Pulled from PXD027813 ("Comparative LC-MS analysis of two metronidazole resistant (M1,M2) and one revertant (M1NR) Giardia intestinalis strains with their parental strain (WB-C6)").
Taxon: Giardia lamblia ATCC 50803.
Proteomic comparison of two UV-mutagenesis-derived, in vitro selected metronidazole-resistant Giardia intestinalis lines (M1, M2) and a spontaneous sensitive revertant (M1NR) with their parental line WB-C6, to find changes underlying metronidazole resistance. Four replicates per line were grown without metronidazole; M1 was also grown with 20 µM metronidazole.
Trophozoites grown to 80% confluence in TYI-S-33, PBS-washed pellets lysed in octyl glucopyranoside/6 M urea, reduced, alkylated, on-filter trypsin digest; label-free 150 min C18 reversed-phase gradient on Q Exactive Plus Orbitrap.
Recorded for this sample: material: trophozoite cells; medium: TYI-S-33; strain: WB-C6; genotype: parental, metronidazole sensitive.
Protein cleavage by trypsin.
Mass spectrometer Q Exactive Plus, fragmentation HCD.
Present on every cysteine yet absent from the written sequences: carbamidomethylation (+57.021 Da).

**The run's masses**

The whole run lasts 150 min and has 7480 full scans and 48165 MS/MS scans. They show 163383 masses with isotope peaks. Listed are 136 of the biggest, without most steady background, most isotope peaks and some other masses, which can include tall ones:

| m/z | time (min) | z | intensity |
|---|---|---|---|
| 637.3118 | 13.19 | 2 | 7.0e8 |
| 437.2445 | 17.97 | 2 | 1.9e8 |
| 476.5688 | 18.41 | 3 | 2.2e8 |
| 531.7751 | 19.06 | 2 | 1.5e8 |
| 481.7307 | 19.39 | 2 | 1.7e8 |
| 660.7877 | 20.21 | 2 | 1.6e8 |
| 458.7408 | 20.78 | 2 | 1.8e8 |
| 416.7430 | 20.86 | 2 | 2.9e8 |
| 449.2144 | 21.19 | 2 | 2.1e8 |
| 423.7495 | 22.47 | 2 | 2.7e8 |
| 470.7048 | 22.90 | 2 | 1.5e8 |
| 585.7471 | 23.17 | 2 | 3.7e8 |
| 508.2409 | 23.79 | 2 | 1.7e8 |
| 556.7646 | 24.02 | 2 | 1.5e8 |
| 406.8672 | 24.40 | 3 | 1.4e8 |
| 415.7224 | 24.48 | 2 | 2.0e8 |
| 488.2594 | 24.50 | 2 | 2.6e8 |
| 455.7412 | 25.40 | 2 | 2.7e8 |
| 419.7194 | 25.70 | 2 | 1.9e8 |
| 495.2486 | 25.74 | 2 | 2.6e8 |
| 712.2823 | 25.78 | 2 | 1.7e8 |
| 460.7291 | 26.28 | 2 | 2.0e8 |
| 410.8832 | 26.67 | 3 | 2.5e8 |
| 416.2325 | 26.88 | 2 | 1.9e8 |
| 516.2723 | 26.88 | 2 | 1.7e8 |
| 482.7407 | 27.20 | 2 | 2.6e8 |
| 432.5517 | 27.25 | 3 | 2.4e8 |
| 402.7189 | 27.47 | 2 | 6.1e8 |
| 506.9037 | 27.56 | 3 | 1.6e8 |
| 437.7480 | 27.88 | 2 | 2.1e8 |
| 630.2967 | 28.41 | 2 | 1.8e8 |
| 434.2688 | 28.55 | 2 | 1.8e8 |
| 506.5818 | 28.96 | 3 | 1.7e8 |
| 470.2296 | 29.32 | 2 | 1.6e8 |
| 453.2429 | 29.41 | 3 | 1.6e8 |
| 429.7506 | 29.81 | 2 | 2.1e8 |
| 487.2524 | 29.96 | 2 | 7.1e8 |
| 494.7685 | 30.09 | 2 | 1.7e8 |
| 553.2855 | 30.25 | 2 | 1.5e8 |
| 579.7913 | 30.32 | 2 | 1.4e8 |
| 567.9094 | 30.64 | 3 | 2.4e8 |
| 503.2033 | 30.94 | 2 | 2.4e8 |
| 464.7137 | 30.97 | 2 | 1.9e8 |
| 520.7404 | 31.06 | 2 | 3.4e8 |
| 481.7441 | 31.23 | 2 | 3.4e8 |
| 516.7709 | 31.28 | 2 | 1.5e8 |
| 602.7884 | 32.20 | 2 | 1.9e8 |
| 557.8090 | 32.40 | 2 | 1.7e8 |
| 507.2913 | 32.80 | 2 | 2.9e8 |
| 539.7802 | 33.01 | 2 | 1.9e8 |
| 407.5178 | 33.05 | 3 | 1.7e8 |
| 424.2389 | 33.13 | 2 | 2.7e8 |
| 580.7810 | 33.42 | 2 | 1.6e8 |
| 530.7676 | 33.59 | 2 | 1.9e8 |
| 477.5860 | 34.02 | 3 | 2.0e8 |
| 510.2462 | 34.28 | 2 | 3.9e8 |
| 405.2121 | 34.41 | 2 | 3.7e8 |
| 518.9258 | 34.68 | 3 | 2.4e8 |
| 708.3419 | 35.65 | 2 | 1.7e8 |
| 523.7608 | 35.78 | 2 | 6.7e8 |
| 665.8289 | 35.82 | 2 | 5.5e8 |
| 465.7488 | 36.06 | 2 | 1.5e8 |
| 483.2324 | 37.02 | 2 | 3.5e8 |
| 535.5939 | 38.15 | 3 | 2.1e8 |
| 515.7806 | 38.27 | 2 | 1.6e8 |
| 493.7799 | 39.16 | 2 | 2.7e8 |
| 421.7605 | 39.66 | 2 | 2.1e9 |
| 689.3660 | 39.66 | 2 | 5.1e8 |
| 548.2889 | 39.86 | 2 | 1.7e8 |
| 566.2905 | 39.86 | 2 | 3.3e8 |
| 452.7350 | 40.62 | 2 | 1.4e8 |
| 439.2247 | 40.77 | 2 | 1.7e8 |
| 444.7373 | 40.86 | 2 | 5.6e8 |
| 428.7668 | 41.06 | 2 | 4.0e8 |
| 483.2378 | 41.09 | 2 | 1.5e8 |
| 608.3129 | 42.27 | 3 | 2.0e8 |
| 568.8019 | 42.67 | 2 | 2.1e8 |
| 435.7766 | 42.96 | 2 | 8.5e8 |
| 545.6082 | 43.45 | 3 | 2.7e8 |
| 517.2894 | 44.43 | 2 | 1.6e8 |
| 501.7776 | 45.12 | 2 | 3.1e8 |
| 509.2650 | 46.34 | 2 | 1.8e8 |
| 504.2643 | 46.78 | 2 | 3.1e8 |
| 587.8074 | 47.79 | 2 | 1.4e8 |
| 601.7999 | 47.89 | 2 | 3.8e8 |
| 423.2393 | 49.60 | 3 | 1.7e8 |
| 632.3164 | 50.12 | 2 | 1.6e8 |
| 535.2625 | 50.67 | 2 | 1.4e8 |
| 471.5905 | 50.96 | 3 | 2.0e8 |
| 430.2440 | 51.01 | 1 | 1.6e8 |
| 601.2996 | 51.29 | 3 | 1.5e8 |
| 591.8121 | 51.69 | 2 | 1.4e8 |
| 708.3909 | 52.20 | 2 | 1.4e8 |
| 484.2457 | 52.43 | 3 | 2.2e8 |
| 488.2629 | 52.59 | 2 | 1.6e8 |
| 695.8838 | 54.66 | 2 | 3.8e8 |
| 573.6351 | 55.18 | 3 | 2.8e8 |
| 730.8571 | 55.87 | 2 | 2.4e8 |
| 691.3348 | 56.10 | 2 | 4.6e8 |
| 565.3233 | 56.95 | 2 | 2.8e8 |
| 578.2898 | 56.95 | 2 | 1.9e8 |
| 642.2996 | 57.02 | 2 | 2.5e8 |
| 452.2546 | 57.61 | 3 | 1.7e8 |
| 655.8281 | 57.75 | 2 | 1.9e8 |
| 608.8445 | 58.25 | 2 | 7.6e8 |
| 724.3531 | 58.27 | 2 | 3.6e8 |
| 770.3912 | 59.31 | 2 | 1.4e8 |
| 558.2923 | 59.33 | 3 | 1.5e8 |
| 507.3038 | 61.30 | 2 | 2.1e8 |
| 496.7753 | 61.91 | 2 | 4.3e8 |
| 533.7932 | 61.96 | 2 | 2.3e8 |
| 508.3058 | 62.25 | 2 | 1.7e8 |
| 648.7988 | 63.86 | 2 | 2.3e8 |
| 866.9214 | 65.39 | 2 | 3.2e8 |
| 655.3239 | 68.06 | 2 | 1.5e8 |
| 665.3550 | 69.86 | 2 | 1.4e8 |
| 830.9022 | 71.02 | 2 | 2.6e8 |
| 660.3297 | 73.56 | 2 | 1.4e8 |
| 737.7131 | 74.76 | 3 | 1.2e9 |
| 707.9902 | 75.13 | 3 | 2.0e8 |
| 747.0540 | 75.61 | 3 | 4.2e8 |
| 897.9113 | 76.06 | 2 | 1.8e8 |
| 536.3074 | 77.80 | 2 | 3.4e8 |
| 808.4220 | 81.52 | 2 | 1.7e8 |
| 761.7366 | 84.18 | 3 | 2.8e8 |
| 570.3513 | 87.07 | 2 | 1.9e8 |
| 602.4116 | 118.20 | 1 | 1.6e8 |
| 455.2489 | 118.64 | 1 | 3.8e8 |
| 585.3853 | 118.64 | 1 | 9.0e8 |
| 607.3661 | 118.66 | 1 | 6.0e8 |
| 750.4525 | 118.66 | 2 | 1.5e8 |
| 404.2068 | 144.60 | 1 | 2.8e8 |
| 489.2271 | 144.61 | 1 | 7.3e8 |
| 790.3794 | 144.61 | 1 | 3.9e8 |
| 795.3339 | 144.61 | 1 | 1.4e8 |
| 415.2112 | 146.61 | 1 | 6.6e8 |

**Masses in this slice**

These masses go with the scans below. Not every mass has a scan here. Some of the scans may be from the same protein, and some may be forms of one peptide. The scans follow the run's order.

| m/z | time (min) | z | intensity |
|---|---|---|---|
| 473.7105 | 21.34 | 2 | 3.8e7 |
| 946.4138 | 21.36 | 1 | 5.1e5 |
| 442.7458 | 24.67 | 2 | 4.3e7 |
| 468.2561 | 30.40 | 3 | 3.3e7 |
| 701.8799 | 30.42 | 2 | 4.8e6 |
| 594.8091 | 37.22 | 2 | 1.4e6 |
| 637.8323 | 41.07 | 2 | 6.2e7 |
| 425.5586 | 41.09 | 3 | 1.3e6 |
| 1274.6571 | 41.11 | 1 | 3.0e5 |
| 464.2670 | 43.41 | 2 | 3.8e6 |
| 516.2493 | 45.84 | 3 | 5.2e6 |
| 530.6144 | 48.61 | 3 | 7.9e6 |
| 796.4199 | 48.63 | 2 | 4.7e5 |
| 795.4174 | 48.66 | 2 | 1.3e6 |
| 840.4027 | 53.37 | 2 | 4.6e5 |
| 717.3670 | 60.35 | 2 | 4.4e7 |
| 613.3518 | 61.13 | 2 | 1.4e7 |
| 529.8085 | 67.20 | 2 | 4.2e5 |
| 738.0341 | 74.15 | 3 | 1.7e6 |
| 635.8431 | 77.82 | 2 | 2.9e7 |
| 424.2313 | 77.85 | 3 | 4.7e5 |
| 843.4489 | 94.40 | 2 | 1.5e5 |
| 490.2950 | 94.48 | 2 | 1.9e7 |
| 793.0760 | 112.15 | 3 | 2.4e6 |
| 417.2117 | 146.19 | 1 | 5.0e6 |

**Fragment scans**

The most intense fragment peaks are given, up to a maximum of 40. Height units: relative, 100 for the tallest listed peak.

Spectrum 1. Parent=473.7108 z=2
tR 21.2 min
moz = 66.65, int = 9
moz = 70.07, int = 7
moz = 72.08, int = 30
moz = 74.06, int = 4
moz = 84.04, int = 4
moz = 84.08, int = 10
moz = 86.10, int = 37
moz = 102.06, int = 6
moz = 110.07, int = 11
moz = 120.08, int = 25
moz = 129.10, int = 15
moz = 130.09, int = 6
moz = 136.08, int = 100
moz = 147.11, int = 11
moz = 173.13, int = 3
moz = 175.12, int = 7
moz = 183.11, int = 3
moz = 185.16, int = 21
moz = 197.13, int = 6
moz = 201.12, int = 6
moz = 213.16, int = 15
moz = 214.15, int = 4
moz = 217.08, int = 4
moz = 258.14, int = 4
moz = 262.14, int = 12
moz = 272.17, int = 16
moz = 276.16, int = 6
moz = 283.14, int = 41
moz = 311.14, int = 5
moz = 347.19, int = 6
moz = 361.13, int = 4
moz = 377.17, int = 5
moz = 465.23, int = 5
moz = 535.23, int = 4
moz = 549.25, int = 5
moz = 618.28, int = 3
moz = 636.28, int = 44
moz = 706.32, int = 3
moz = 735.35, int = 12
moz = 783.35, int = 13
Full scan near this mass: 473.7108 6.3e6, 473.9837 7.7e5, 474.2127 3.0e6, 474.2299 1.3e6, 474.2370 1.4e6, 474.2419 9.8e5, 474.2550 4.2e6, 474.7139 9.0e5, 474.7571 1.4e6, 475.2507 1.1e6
Match: YFSSDAEK
Confidence: 99%
Source protein: Ribosomal protein L27a (GL50803_0016310, A8BZ78)
Ions assigned: y1 = 147.11; y2 = 276.16; y3 = 347.19; y5 = 549.25; y6 = 636.28; y7 = 783.35; b2 = 311.14; y1-H2O = 129.10; y1-NH3 = 130.09; y2-H2O = 258.14; a2 = 283.14; int SSDA = 361.13; imm E-H2O = 84.04; imm K-NH3 = 84.08; imm E = 102.06; imm F = 120.08; imm Y = 136.08

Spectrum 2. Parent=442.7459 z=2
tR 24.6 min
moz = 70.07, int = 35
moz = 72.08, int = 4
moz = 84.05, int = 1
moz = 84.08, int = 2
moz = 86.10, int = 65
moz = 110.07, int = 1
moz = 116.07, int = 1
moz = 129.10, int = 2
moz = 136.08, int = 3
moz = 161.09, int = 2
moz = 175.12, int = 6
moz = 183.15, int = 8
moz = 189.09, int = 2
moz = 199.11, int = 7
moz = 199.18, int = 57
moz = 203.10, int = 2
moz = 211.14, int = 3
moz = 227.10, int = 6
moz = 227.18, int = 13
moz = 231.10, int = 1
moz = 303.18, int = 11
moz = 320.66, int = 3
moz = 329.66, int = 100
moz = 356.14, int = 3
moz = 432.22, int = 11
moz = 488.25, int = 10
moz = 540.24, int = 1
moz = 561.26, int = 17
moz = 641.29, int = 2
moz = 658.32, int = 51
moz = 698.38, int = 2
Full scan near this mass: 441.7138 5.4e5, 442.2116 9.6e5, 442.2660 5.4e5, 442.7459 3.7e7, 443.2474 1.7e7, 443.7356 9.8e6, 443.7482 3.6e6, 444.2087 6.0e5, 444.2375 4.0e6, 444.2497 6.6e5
Match: LIPEEQR
Confidence: 99%
Source protein: Ribosomal protein L27a (GL50803_0016310, A8BZ78)
Ions assigned: y1 = 175.12; y2 = 303.18; y3 = 432.22; y4 = 561.26; y5 = 658.32; y5++ = 329.66; b2 = 227.18; y5-NH3 = 641.29; y5-H2O++ = 320.66; a2 = 199.18; int IP-CO = 183.15; int PE-CO = 199.11; int IP = 211.14; int PE = 227.10; int PEE = 356.14; imm P = 70.07; imm E-H2O = 84.05; imm L/I = 86.10

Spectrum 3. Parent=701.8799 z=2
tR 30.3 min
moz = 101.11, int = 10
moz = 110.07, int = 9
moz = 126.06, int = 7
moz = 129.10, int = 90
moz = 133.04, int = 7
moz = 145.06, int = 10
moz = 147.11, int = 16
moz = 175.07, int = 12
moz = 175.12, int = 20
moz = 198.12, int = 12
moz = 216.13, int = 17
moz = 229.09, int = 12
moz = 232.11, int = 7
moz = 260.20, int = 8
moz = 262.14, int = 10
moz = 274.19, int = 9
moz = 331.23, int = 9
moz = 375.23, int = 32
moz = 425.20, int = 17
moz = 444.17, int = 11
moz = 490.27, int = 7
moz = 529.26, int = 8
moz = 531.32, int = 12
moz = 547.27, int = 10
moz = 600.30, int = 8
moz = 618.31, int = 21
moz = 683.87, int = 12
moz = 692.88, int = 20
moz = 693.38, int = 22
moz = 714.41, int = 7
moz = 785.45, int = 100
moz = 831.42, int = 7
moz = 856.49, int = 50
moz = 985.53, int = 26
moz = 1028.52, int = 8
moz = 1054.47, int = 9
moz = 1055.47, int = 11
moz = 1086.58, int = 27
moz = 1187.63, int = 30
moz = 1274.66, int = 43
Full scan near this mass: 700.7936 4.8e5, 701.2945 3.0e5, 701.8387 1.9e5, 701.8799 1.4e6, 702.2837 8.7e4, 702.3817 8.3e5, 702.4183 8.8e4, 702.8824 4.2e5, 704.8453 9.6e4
Match: KSTTEAPVVDVTR
Confidence: 99%
Source protein: Ribosomal protein L27a (GL50803_0016310, A8BZ78)
Ions assigned: y1 = 175.12; y3 = 375.23; y7 = 785.45; y8 = 856.49; y9 = 985.53; y10 = 1086.58; y11 = 1187.63; y12 = 1274.66; b2 = 216.13; b5 = 547.27; b6 = 618.31; b10 = 1028.52; b2-H2O = 198.12; b5-H2O = 529.26; b6-H2O = 600.30; a1 = 101.11; p-H2O++ = 692.88; p-H2O++ iso1 = 693.38

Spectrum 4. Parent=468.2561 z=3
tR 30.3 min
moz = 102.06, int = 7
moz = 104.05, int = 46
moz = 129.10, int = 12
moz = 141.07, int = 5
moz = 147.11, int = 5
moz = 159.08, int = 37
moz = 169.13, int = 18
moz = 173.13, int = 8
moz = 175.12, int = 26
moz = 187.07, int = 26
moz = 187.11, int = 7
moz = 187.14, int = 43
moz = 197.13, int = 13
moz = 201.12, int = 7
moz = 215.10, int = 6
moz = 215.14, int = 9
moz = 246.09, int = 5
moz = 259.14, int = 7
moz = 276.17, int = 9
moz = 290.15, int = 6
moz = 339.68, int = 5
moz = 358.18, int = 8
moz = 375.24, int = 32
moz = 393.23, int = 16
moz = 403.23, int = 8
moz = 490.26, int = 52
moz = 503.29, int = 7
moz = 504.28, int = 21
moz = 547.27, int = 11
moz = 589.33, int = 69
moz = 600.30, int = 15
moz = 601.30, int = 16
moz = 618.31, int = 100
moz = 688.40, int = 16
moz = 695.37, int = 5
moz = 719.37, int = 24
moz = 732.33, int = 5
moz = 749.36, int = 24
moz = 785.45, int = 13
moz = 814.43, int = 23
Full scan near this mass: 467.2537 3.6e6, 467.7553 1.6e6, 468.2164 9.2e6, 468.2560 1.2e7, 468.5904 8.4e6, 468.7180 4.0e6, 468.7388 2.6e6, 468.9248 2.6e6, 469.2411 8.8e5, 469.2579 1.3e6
Same neutral mass as scan 3, at another charge and at about the same time. Recurring here: that scan's b5, b6, y1, y3 and y7.
Match: KSTTEAPVVDVTR
Confidence: 99%
Source protein: Ribosomal protein L27a (GL50803_0016310, A8BZ78)
Ions assigned: y1 = 175.12; y2 = 276.17; y3 = 375.24; y4 = 490.26; y5 = 589.33; y6 = 688.40; y7 = 785.45; y7++ = 393.23; b5 = 547.27; b6 = 618.31; b7++ = 358.18; b8 = 814.43; y2-NH3 = 259.14; b6-H2O = 600.30; int PV-CO = 169.13; int VT-CO = 173.13; int VD-CO = 187.11; int PV = 197.13; int VT = 201.12; int VD = 215.10; imm E = 102.06

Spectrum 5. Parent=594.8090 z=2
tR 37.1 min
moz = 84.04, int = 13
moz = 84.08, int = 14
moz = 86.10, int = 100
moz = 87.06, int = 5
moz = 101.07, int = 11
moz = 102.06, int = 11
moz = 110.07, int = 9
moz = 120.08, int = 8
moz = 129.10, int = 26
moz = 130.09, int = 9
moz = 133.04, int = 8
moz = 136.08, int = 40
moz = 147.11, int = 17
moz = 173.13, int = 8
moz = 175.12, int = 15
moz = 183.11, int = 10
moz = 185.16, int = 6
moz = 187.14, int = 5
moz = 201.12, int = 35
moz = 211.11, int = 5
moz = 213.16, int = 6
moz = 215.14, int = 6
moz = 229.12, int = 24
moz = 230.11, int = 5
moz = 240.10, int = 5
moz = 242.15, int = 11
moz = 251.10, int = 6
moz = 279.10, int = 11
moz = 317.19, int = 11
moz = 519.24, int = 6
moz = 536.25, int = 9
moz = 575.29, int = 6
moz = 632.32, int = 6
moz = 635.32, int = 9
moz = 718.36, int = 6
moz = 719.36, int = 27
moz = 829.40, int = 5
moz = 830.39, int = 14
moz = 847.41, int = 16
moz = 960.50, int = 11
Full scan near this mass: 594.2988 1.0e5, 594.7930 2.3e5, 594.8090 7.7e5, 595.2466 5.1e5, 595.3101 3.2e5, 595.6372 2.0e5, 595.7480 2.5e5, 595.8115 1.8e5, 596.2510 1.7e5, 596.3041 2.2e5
Match: EVIQSLNEEK
Confidence: 99%
Source protein: Coiled-coil protein (GL50803_0017058, A0A644F7M3)
Ions assigned: y1 = 147.11; y4 = 519.24; y5 = 632.32; y6 = 719.36; y7 = 847.41; y8 = 960.50; b2 = 229.12; y1-H2O = 129.10; y1-NH3 = 130.09; y7-H2O = 829.40; y7-NH3 = 830.39; b2-H2O = 211.11; a1 = 102.06; a2 = 201.12; int VI-CO = 185.16; int VI = 213.16; int IQ = 242.15; imm E-H2O = 84.04; imm K-NH3 = 84.08; imm L/I = 86.10; imm N = 87.06; imm Q = 101.07

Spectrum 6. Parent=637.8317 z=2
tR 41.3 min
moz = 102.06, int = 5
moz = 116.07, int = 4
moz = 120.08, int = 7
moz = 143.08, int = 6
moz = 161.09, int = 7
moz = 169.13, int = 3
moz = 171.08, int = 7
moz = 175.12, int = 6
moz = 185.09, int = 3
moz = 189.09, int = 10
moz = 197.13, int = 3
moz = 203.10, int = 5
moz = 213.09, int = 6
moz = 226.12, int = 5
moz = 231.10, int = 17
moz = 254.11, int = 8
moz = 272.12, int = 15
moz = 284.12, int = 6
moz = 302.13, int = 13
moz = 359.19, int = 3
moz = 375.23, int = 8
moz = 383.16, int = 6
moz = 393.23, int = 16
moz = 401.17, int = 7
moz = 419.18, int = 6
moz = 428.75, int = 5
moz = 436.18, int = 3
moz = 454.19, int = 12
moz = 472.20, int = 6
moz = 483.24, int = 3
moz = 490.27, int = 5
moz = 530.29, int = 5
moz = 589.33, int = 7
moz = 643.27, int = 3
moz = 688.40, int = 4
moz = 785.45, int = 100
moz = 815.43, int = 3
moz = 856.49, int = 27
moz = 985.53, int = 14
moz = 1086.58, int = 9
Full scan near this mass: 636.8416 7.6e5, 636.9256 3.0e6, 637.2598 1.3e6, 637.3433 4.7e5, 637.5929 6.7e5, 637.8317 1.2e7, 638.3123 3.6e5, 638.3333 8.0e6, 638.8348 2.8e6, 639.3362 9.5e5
Against scan 3, this peptide measures about 128.10 Da lighter. Recurring here: that scan's y1, y3, y7, y8, y9 and y10. Shifted by that mass: scan 3's b5 to 419.18 (b4 here).
Match: STTEAPVVDVTR
Confidence: 99%
Source protein: Ribosomal protein L27a (GL50803_0016310, A8BZ78)
Ions assigned: y1 = 175.12; y3 = 375.23; y5 = 589.33; y6 = 688.40; y7 = 785.45; y7++ = 393.23; y8 = 856.49; y8++ = 428.75; y9 = 985.53; y10 = 1086.58; b2 = 189.09; b4 = 419.18; b2-H2O = 171.08; b3-H2O = 272.12; b4-H2O = 401.17; b5-H2O = 472.20; a2 = 161.09; int PV-CO = 169.13; int TT-H2O = 185.09; int PV = 197.13; int TT = 203.10; int TE-H2O = 213.09; int TE = 231.10; int TEA-H2O = 284.12; int TEA = 302.13; imm E = 102.06

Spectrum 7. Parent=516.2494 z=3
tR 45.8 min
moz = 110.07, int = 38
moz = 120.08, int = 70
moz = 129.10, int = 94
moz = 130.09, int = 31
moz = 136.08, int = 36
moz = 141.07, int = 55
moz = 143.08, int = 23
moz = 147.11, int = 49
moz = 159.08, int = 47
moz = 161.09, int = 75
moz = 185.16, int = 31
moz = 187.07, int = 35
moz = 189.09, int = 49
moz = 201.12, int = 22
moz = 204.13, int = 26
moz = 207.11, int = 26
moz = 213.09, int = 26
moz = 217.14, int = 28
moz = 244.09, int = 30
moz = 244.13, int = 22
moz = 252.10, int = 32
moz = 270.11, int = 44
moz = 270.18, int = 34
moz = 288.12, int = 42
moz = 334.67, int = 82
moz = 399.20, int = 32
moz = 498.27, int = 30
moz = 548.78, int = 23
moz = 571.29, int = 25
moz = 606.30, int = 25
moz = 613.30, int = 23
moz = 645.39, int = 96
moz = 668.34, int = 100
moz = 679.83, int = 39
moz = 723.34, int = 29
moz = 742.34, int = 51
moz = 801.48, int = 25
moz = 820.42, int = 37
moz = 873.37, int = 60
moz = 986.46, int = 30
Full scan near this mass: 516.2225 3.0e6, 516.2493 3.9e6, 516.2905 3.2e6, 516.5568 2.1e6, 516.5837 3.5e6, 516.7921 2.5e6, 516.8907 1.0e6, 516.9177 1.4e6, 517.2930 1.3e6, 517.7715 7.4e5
Match: TSFDKYHPGYFGK
Confidence: 99%
Source protein: Ribosomal protein L27a (GL50803_0016310, A8BZ78)
Ions assigned: y1 = 147.11; y2 = 204.13; y5 = 571.29; y6 = 668.34; y6++ = 334.67; y9++ = 548.78; y10++ = 606.30; y11++ = 679.83; y12++ = 723.34; b2 = 189.09; b6 = 742.34; y1-H2O = 129.10; y1-NH3 = 130.09; a2 = 161.09; int DK = 244.13; imm H = 110.07; imm F = 120.08; imm Y = 136.08

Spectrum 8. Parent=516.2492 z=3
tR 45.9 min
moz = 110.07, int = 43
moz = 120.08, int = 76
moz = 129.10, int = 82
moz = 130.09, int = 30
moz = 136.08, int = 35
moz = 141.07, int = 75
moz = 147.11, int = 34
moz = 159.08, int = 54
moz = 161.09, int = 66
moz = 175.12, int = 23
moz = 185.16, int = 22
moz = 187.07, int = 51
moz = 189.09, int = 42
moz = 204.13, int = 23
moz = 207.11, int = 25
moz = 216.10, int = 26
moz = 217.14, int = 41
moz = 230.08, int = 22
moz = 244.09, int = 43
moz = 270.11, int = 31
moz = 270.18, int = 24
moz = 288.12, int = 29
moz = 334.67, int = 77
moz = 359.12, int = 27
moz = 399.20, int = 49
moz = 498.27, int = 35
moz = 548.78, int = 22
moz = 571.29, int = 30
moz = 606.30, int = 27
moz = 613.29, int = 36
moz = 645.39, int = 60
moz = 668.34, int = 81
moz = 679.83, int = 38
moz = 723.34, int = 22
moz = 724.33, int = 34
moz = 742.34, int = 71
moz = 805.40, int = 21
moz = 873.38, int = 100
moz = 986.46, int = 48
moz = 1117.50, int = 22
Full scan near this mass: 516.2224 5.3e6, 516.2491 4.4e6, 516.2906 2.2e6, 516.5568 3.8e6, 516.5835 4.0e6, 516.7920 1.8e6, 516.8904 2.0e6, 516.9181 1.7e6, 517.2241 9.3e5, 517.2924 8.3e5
Same precursor as scan 7 and at about the same time. Recurring here: scan 7's y2, y5, y6, y6++, y9++, y10++, y11++ and y12++.
Match: TSFDKYHPGYFGK
Confidence: 99%
Source protein: Ribosomal protein L27a (GL50803_0016310, A8BZ78)
Ions assigned: y1 = 147.11; y2 = 204.13; y5 = 571.29; y6 = 668.34; y6++ = 334.67; y7 = 805.40; y9++ = 548.78; y10++ = 606.30; y11++ = 679.83; y12++ = 723.34; b2 = 189.09; b6 = 742.34; y1-H2O = 129.10; y1-NH3 = 130.09; b6-H2O = 724.33; a2 = 161.09; imm H = 110.07; imm F = 120.08; imm Y = 136.08

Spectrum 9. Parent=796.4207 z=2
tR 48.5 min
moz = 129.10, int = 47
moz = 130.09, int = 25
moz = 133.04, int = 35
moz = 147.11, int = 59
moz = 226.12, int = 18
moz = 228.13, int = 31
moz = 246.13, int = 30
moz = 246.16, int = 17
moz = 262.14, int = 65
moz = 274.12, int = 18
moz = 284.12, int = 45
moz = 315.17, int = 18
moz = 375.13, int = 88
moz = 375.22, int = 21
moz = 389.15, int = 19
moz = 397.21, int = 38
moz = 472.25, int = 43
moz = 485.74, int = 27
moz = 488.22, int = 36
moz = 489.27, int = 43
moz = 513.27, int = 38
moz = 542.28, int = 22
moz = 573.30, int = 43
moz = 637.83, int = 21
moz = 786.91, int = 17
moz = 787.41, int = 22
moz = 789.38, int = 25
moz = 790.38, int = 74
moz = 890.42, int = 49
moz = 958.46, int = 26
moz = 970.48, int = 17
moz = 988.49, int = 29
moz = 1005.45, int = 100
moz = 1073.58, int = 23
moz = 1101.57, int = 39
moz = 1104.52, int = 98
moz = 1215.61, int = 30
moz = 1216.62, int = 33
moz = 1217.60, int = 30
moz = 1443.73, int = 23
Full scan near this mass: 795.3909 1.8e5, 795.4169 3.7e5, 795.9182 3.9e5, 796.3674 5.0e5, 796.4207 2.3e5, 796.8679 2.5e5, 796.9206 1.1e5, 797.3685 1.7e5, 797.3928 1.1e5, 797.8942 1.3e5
Match: RNIEYNPTINIDK at M+2
Confidence: 99%
Source protein: Ribosomal protein L27a (GL50803_0016310, A8BZ78)
Ions assigned: y1 = 147.11; y2 = 262.14; y3 = 375.22; y4 = 489.27; b4 = 513.27; b6 = 790.38; b8 = 988.49; b9 = 1101.57; b10 = 1215.61; b12 = 1443.73; y1-H2O = 129.10; y1-NH3 = 130.09; y4-NH3 = 472.25; b8-H2O = 970.48; b8-H2O++ = 485.74; b9-H2O++ = 542.28; a9 = 1073.58; p-NH3++ = 786.91; p-NH3++ iso1 = 787.41; b10 iso1 = 1216.62

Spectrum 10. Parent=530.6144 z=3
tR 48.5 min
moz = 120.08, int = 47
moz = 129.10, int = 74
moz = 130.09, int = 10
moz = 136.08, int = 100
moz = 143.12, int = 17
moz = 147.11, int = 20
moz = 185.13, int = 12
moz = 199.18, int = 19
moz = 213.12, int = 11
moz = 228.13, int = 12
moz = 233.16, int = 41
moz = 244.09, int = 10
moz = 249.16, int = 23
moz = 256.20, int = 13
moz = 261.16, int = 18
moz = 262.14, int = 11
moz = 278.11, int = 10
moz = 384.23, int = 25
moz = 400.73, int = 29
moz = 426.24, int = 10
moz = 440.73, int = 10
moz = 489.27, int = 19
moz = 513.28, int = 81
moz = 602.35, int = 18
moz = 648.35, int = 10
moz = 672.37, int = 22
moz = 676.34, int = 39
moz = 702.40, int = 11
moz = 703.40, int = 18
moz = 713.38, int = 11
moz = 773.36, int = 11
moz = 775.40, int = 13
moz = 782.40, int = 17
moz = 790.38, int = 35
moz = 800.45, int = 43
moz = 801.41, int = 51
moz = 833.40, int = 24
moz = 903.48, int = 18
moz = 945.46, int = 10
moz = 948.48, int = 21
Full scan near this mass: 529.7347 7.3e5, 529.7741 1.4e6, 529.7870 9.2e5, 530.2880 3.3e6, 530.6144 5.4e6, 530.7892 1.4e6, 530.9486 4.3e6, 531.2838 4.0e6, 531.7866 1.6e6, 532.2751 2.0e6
Match: RNIEYNPTINIDK
Confidence: 99%
Source protein: Ribosomal protein L27a (GL50803_0016310, A8BZ78)
Ions assigned: y1 = 147.11; y2 = 262.14; y4 = 489.27; y5 = 602.35; y6 = 703.40; y7 = 800.45; y7++ = 400.73; b3 = 384.23; b4 = 513.28; b5 = 676.34; b6 = 790.38; y1-H2O = 129.10; y1-NH3 = 130.09; b6-NH3 = 773.36; a5 = 648.35; int NI = 228.13; int YN = 278.11; int NPTI = 426.24; imm Y = 136.08

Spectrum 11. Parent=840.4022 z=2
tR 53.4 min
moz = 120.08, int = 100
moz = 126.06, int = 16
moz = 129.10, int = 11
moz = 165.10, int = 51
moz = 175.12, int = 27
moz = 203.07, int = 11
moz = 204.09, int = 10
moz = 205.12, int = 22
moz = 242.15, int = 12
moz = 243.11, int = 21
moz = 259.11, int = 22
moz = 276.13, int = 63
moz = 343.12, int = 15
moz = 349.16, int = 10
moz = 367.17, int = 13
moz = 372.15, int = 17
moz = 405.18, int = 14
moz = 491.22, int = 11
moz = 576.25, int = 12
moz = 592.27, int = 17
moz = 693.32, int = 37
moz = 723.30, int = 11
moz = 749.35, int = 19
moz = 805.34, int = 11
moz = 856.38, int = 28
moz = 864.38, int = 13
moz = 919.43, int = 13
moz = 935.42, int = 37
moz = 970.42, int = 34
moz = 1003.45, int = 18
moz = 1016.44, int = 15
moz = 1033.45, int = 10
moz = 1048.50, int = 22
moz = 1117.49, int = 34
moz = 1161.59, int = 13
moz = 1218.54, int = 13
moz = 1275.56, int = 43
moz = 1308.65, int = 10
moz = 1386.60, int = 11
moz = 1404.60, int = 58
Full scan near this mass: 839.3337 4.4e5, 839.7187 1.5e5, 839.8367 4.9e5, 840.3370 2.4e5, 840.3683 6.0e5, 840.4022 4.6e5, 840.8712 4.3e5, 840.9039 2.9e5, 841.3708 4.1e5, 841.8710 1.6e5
Match: NQEFLIADGNSTQSR
Confidence: 99%
Source protein: Coiled-coil protein (GL50803_0017058, A0A644F7M3)
Ions assigned: y1 = 175.12; y7 = 749.35; y8 = 864.38; y9 = 935.42; y10 = 1048.50; y11 = 1161.59; y12 = 1308.65; b2 = 243.11; b3 = 372.15; int QEF = 405.18; imm F = 120.08

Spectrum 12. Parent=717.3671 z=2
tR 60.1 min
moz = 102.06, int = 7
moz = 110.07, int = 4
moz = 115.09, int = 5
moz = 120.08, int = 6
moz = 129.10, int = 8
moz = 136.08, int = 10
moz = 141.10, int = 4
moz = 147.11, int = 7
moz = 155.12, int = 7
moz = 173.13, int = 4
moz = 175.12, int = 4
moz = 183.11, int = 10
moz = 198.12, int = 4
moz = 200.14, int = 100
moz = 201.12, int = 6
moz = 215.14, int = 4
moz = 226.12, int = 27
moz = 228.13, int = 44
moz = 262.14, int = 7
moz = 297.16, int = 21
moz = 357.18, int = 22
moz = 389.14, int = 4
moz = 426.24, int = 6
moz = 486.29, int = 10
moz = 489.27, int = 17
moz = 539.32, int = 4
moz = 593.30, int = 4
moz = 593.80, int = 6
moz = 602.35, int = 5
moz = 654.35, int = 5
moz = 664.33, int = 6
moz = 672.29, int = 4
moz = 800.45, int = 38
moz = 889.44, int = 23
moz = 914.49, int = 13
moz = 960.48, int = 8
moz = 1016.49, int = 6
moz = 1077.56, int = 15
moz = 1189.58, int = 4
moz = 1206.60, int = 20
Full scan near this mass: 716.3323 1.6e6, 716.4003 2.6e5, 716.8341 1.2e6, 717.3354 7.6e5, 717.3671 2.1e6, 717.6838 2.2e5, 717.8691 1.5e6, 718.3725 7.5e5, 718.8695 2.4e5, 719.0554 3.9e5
Relative to scan 10, the neutral mass is about 156.10 Da lighter. Shared peaks include scan 10's y1, y2, y4, y5 and y7. Shifted by that mass: that scan's b3 to 228.13 (b2 here), b4 to 357.18 (b3 here).
Match: NIEYNPTINIDK
Confidence: 99%
Source protein: Ribosomal protein L27a (GL50803_0016310, A8BZ78)
Ions assigned: y1 = 147.11; y2 = 262.14; y4 = 489.27; y5 = 602.35; y7 = 800.45; y8 = 914.49; y9 = 1077.56; y10 = 1206.60; b2 = 228.13; b3 = 357.18; y1-H2O = 129.10; y10-NH3 = 1189.58; a2 = 200.14; int TI = 215.14; int NPTI = 426.24; int PTINI = 539.32; imm E = 102.06; imm Y = 136.08

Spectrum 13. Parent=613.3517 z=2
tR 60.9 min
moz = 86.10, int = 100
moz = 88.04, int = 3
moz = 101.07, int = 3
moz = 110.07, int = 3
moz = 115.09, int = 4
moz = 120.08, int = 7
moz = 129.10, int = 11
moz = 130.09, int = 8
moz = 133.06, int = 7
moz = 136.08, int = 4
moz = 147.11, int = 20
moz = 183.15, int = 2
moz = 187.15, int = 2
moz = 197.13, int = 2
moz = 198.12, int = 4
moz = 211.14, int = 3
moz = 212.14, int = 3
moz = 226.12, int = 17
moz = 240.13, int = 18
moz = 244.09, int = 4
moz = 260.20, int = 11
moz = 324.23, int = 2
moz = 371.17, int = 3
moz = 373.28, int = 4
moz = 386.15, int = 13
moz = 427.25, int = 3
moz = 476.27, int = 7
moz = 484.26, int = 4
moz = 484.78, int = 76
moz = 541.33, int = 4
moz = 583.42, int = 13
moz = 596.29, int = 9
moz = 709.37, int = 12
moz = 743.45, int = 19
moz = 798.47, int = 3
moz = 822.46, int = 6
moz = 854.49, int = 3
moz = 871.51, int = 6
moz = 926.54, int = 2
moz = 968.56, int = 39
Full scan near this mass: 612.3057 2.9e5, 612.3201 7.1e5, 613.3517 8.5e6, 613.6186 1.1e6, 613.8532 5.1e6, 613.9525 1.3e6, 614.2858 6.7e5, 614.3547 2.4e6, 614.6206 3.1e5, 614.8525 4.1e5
Match: GSLPQCPIIIK
Confidence: 65%
Alternatives: GSIPQCPIIIK - 35%
Source protein: Ribosomal protein L27a (GL50803_0016310, A8BZ78)
Ions assigned (top candidate): y1 = 147.11; y2 = 260.20; y3 = 373.28; y5 = 583.42; y6 = 743.45; y7 = 871.51; y8 = 968.56; y8++ = 484.78; y9++ = 541.33; y1-H2O = 129.10; y1-NH3 = 130.09; y7-NH3 = 854.49; y8-NH3++ = 476.27; b3-H2O = 240.13; int LP-CO = 183.15; int PQ-CO = 198.12; int LP = 211.14; int PQ = 226.12; int PII = 324.23; int CPI = 371.17; int PQC = 386.15; int CPII = 484.26; int PQCPI = 596.29; int PQCPII = 709.37; imm L/I = 86.10; imm Q = 101.07

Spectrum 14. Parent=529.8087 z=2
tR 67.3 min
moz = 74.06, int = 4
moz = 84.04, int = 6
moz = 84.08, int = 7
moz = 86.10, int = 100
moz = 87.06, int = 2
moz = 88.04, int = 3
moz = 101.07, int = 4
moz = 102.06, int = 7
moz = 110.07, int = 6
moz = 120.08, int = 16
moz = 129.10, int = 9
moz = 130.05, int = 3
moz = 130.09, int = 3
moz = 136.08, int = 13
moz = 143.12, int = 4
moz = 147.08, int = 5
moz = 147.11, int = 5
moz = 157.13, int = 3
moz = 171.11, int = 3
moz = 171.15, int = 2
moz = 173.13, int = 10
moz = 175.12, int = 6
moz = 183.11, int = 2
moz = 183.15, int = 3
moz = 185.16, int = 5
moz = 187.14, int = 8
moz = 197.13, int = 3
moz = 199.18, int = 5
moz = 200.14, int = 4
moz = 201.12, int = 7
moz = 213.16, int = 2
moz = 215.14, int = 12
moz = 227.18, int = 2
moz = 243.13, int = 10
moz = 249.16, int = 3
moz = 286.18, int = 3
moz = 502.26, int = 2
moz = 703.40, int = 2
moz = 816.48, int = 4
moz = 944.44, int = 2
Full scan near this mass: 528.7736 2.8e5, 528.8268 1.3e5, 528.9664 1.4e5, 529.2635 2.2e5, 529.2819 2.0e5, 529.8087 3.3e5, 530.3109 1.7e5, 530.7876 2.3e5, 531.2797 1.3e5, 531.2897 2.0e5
Match: LELEISNLK
Confidence: 50%
Source protein: Coiled-coil protein (GL50803_0017058, A0A644F7M3), if the peptide is right
Ions assigned: y1 = 147.11; y6 = 703.40; y7 = 816.48; b2 = 243.13; y1-H2O = 129.10; y1-NH3 = 130.09; a2 = 215.14; int IS-CO = 173.13; int IS-H2O = 183.11; int IS = 201.12; imm E-H2O = 84.04; imm K-NH3 = 84.08; imm L/I = 86.10; imm N = 87.06; imm E = 102.06

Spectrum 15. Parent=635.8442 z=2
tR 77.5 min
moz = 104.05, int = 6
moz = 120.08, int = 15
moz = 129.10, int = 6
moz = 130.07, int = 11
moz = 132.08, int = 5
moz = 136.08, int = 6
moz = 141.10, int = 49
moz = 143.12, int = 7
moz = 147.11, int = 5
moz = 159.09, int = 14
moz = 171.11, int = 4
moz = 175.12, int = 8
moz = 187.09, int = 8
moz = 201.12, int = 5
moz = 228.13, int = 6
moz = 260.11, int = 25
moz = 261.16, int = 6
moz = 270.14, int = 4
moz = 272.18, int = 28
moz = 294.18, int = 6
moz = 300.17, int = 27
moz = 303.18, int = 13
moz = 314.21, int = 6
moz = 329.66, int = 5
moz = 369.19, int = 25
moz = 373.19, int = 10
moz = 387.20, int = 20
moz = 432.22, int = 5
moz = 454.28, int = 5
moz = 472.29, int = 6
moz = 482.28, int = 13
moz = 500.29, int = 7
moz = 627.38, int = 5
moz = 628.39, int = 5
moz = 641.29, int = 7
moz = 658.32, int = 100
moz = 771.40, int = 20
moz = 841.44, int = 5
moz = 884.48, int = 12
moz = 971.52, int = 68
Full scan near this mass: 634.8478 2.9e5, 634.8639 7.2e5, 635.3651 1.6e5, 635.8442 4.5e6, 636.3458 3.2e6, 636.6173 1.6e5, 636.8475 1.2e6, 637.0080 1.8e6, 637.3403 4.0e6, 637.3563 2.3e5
Relative to scan 2, this peptide measures about 386.20 Da heavier. Shared peaks include scan 2's y1, y2, y3, y5 and y5++.
Match: IWSLIPEEQR
Confidence: 99%
Source protein: Ribosomal protein L27a (GL50803_0016310, A8BZ78)
Ions assigned: y1 = 175.12; y2 = 303.18; y3 = 432.22; y5 = 658.32; y5++ = 329.66; y6 = 771.40; y7 = 884.48; y8 = 971.52; b2 = 300.17; b3 = 387.20; b4 = 500.29; y5-NH3 = 641.29; b3-H2O = 369.19; b4-H2O = 482.28; a2 = 272.18; a4 = 472.29; int SL = 201.12; int SLI = 314.21; imm W = 159.09

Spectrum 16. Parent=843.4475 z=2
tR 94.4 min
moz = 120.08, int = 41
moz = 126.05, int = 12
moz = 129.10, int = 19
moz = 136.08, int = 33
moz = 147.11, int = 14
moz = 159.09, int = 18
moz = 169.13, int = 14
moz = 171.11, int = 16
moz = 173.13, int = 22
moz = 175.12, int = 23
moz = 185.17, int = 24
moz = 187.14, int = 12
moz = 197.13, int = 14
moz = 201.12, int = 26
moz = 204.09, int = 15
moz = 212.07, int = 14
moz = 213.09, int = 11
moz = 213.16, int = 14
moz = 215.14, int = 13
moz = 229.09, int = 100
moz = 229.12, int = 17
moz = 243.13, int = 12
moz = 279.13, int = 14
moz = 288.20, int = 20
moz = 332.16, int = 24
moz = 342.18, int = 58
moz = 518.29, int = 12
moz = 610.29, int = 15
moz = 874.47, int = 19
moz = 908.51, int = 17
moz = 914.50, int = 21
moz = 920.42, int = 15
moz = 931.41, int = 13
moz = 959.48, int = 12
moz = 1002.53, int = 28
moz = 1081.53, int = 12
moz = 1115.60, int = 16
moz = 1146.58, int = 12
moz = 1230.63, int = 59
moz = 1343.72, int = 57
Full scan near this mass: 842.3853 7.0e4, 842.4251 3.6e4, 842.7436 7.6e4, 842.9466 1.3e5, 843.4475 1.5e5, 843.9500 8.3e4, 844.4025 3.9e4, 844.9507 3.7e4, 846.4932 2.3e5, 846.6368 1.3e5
Match: NNIIDLQNELTELR at M+1
Confidence: 99%
Source protein: Coiled-coil protein (GL50803_0017058, A0A644F7M3)
Ions assigned: y1 = 175.12; y2 = 288.20; y4 = 518.29; y7 = 874.47; y8 = 1002.53; y9 = 1115.60; y10 = 1230.63; y11 = 1343.72; b2 = 229.09; b3 = 342.18; b2-NH3 = 212.07; int LT-CO = 187.14; int LT-H2O = 197.13; int ID-CO = 201.12; int LT = 215.14; int ID = 229.12; int EL = 243.13

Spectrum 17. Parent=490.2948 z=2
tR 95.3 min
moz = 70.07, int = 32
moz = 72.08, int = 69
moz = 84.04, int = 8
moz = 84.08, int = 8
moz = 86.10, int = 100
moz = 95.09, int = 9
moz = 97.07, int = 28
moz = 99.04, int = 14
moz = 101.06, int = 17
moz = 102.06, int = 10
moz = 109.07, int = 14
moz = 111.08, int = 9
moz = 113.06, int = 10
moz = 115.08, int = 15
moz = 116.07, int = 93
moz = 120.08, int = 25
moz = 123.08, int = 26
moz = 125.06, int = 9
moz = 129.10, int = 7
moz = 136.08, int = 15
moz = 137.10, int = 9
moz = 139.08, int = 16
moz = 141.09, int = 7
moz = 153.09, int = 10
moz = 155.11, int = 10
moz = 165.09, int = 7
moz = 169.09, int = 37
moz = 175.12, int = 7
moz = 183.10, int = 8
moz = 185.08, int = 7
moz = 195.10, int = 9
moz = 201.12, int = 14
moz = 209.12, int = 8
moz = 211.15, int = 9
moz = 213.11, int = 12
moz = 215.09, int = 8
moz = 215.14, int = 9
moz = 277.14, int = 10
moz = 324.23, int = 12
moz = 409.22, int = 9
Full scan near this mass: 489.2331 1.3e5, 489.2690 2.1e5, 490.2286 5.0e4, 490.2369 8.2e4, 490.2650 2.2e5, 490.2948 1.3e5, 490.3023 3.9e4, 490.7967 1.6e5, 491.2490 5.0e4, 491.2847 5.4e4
Match: EVGGVPLLVP
Confidence: 60%
Source protein: Ribosomal protein L27a (GL50803_0016310, A8BZ78), if the peptide is right
Ions assigned: y1 = 116.07; y2 = 215.14; a1 = 102.06; a2 = 201.12; int PLL = 324.23; imm P = 70.07; imm V = 72.08; imm E-H2O = 84.04; imm L/I = 86.10

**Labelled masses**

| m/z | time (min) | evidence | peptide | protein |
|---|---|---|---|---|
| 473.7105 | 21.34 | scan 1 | YFSSDAEK | Ribosomal protein L27a (A8BZ78) |
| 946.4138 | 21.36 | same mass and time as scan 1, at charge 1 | YFSSDAEK | Ribosomal protein L27a (A8BZ78) |
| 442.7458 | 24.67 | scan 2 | LIPEEQR | Ribosomal protein L27a (A8BZ78) |
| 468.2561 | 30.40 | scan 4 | KSTTEAPVVDVTR | Ribosomal protein L27a (A8BZ78) |
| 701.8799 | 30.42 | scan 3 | KSTTEAPVVDVTR | Ribosomal protein L27a (A8BZ78) |
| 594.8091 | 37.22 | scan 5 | EVIQSLNEEK | Coiled-coil protein (A0A644F7M3) |
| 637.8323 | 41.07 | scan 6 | STTEAPVVDVTR | Ribosomal protein L27a (A8BZ78) |
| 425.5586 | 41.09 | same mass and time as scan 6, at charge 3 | STTEAPVVDVTR | Ribosomal protein L27a (A8BZ78) |
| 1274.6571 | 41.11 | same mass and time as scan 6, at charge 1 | STTEAPVVDVTR | Ribosomal protein L27a (A8BZ78) |
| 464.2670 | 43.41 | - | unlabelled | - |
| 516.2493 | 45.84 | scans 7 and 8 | TSFDKYHPGYFGK | Ribosomal protein L27a (A8BZ78) |
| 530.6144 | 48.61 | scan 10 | RNIEYNPTINIDK | Ribosomal protein L27a (A8BZ78) |
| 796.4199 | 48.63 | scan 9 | RNIEYNPTINIDK at M+2 | Ribosomal protein L27a (A8BZ78) |
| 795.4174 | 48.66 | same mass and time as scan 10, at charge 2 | RNIEYNPTINIDK | Ribosomal protein L27a (A8BZ78) |
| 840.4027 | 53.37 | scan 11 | NQEFLIADGNSTQSR | Coiled-coil protein (A0A644F7M3) |
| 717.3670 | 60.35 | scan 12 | NIEYNPTINIDK | Ribosomal protein L27a (A8BZ78) |
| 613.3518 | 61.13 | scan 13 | GSLPQCPIIIK (I or L uncertain) | Ribosomal protein L27a (A8BZ78) |
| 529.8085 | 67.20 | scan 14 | LELEISNLK (uncertain) | Coiled-coil protein (A0A644F7M3), if the peptide is right |
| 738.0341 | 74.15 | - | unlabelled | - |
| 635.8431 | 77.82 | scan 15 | IWSLIPEEQR | Ribosomal protein L27a (A8BZ78) |
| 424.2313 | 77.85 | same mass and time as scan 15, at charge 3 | IWSLIPEEQR | Ribosomal protein L27a (A8BZ78) |
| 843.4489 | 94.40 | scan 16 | NNIIDLQNELTELR at M+1 | Coiled-coil protein (A0A644F7M3) |
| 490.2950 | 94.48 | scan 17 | EVGGVPLLVP (uncertain) | Ribosomal protein L27a (A8BZ78), if the peptide is right |
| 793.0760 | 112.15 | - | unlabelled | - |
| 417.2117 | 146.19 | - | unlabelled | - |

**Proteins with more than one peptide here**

- Scans 1, 2, 3, 4, 6, 7, 8, 9, 10, 12, 13 and 15: 9 peptides of Ribosomal protein L27a (GL50803_0016310, A8BZ78). These scans cover residues 43-55, 65-87, 94-106, 116-126 and 129-136 of its 149 residues. Scan 17 may belong here too.
- Scans 5, 11 and 16: 3 peptides of Coiled-coil protein (GL50803_0017058, A0A644F7M3). These scans cover residues 340-349, 501-514 and 516-530 of its 1039 residues. Scan 14 may belong here too.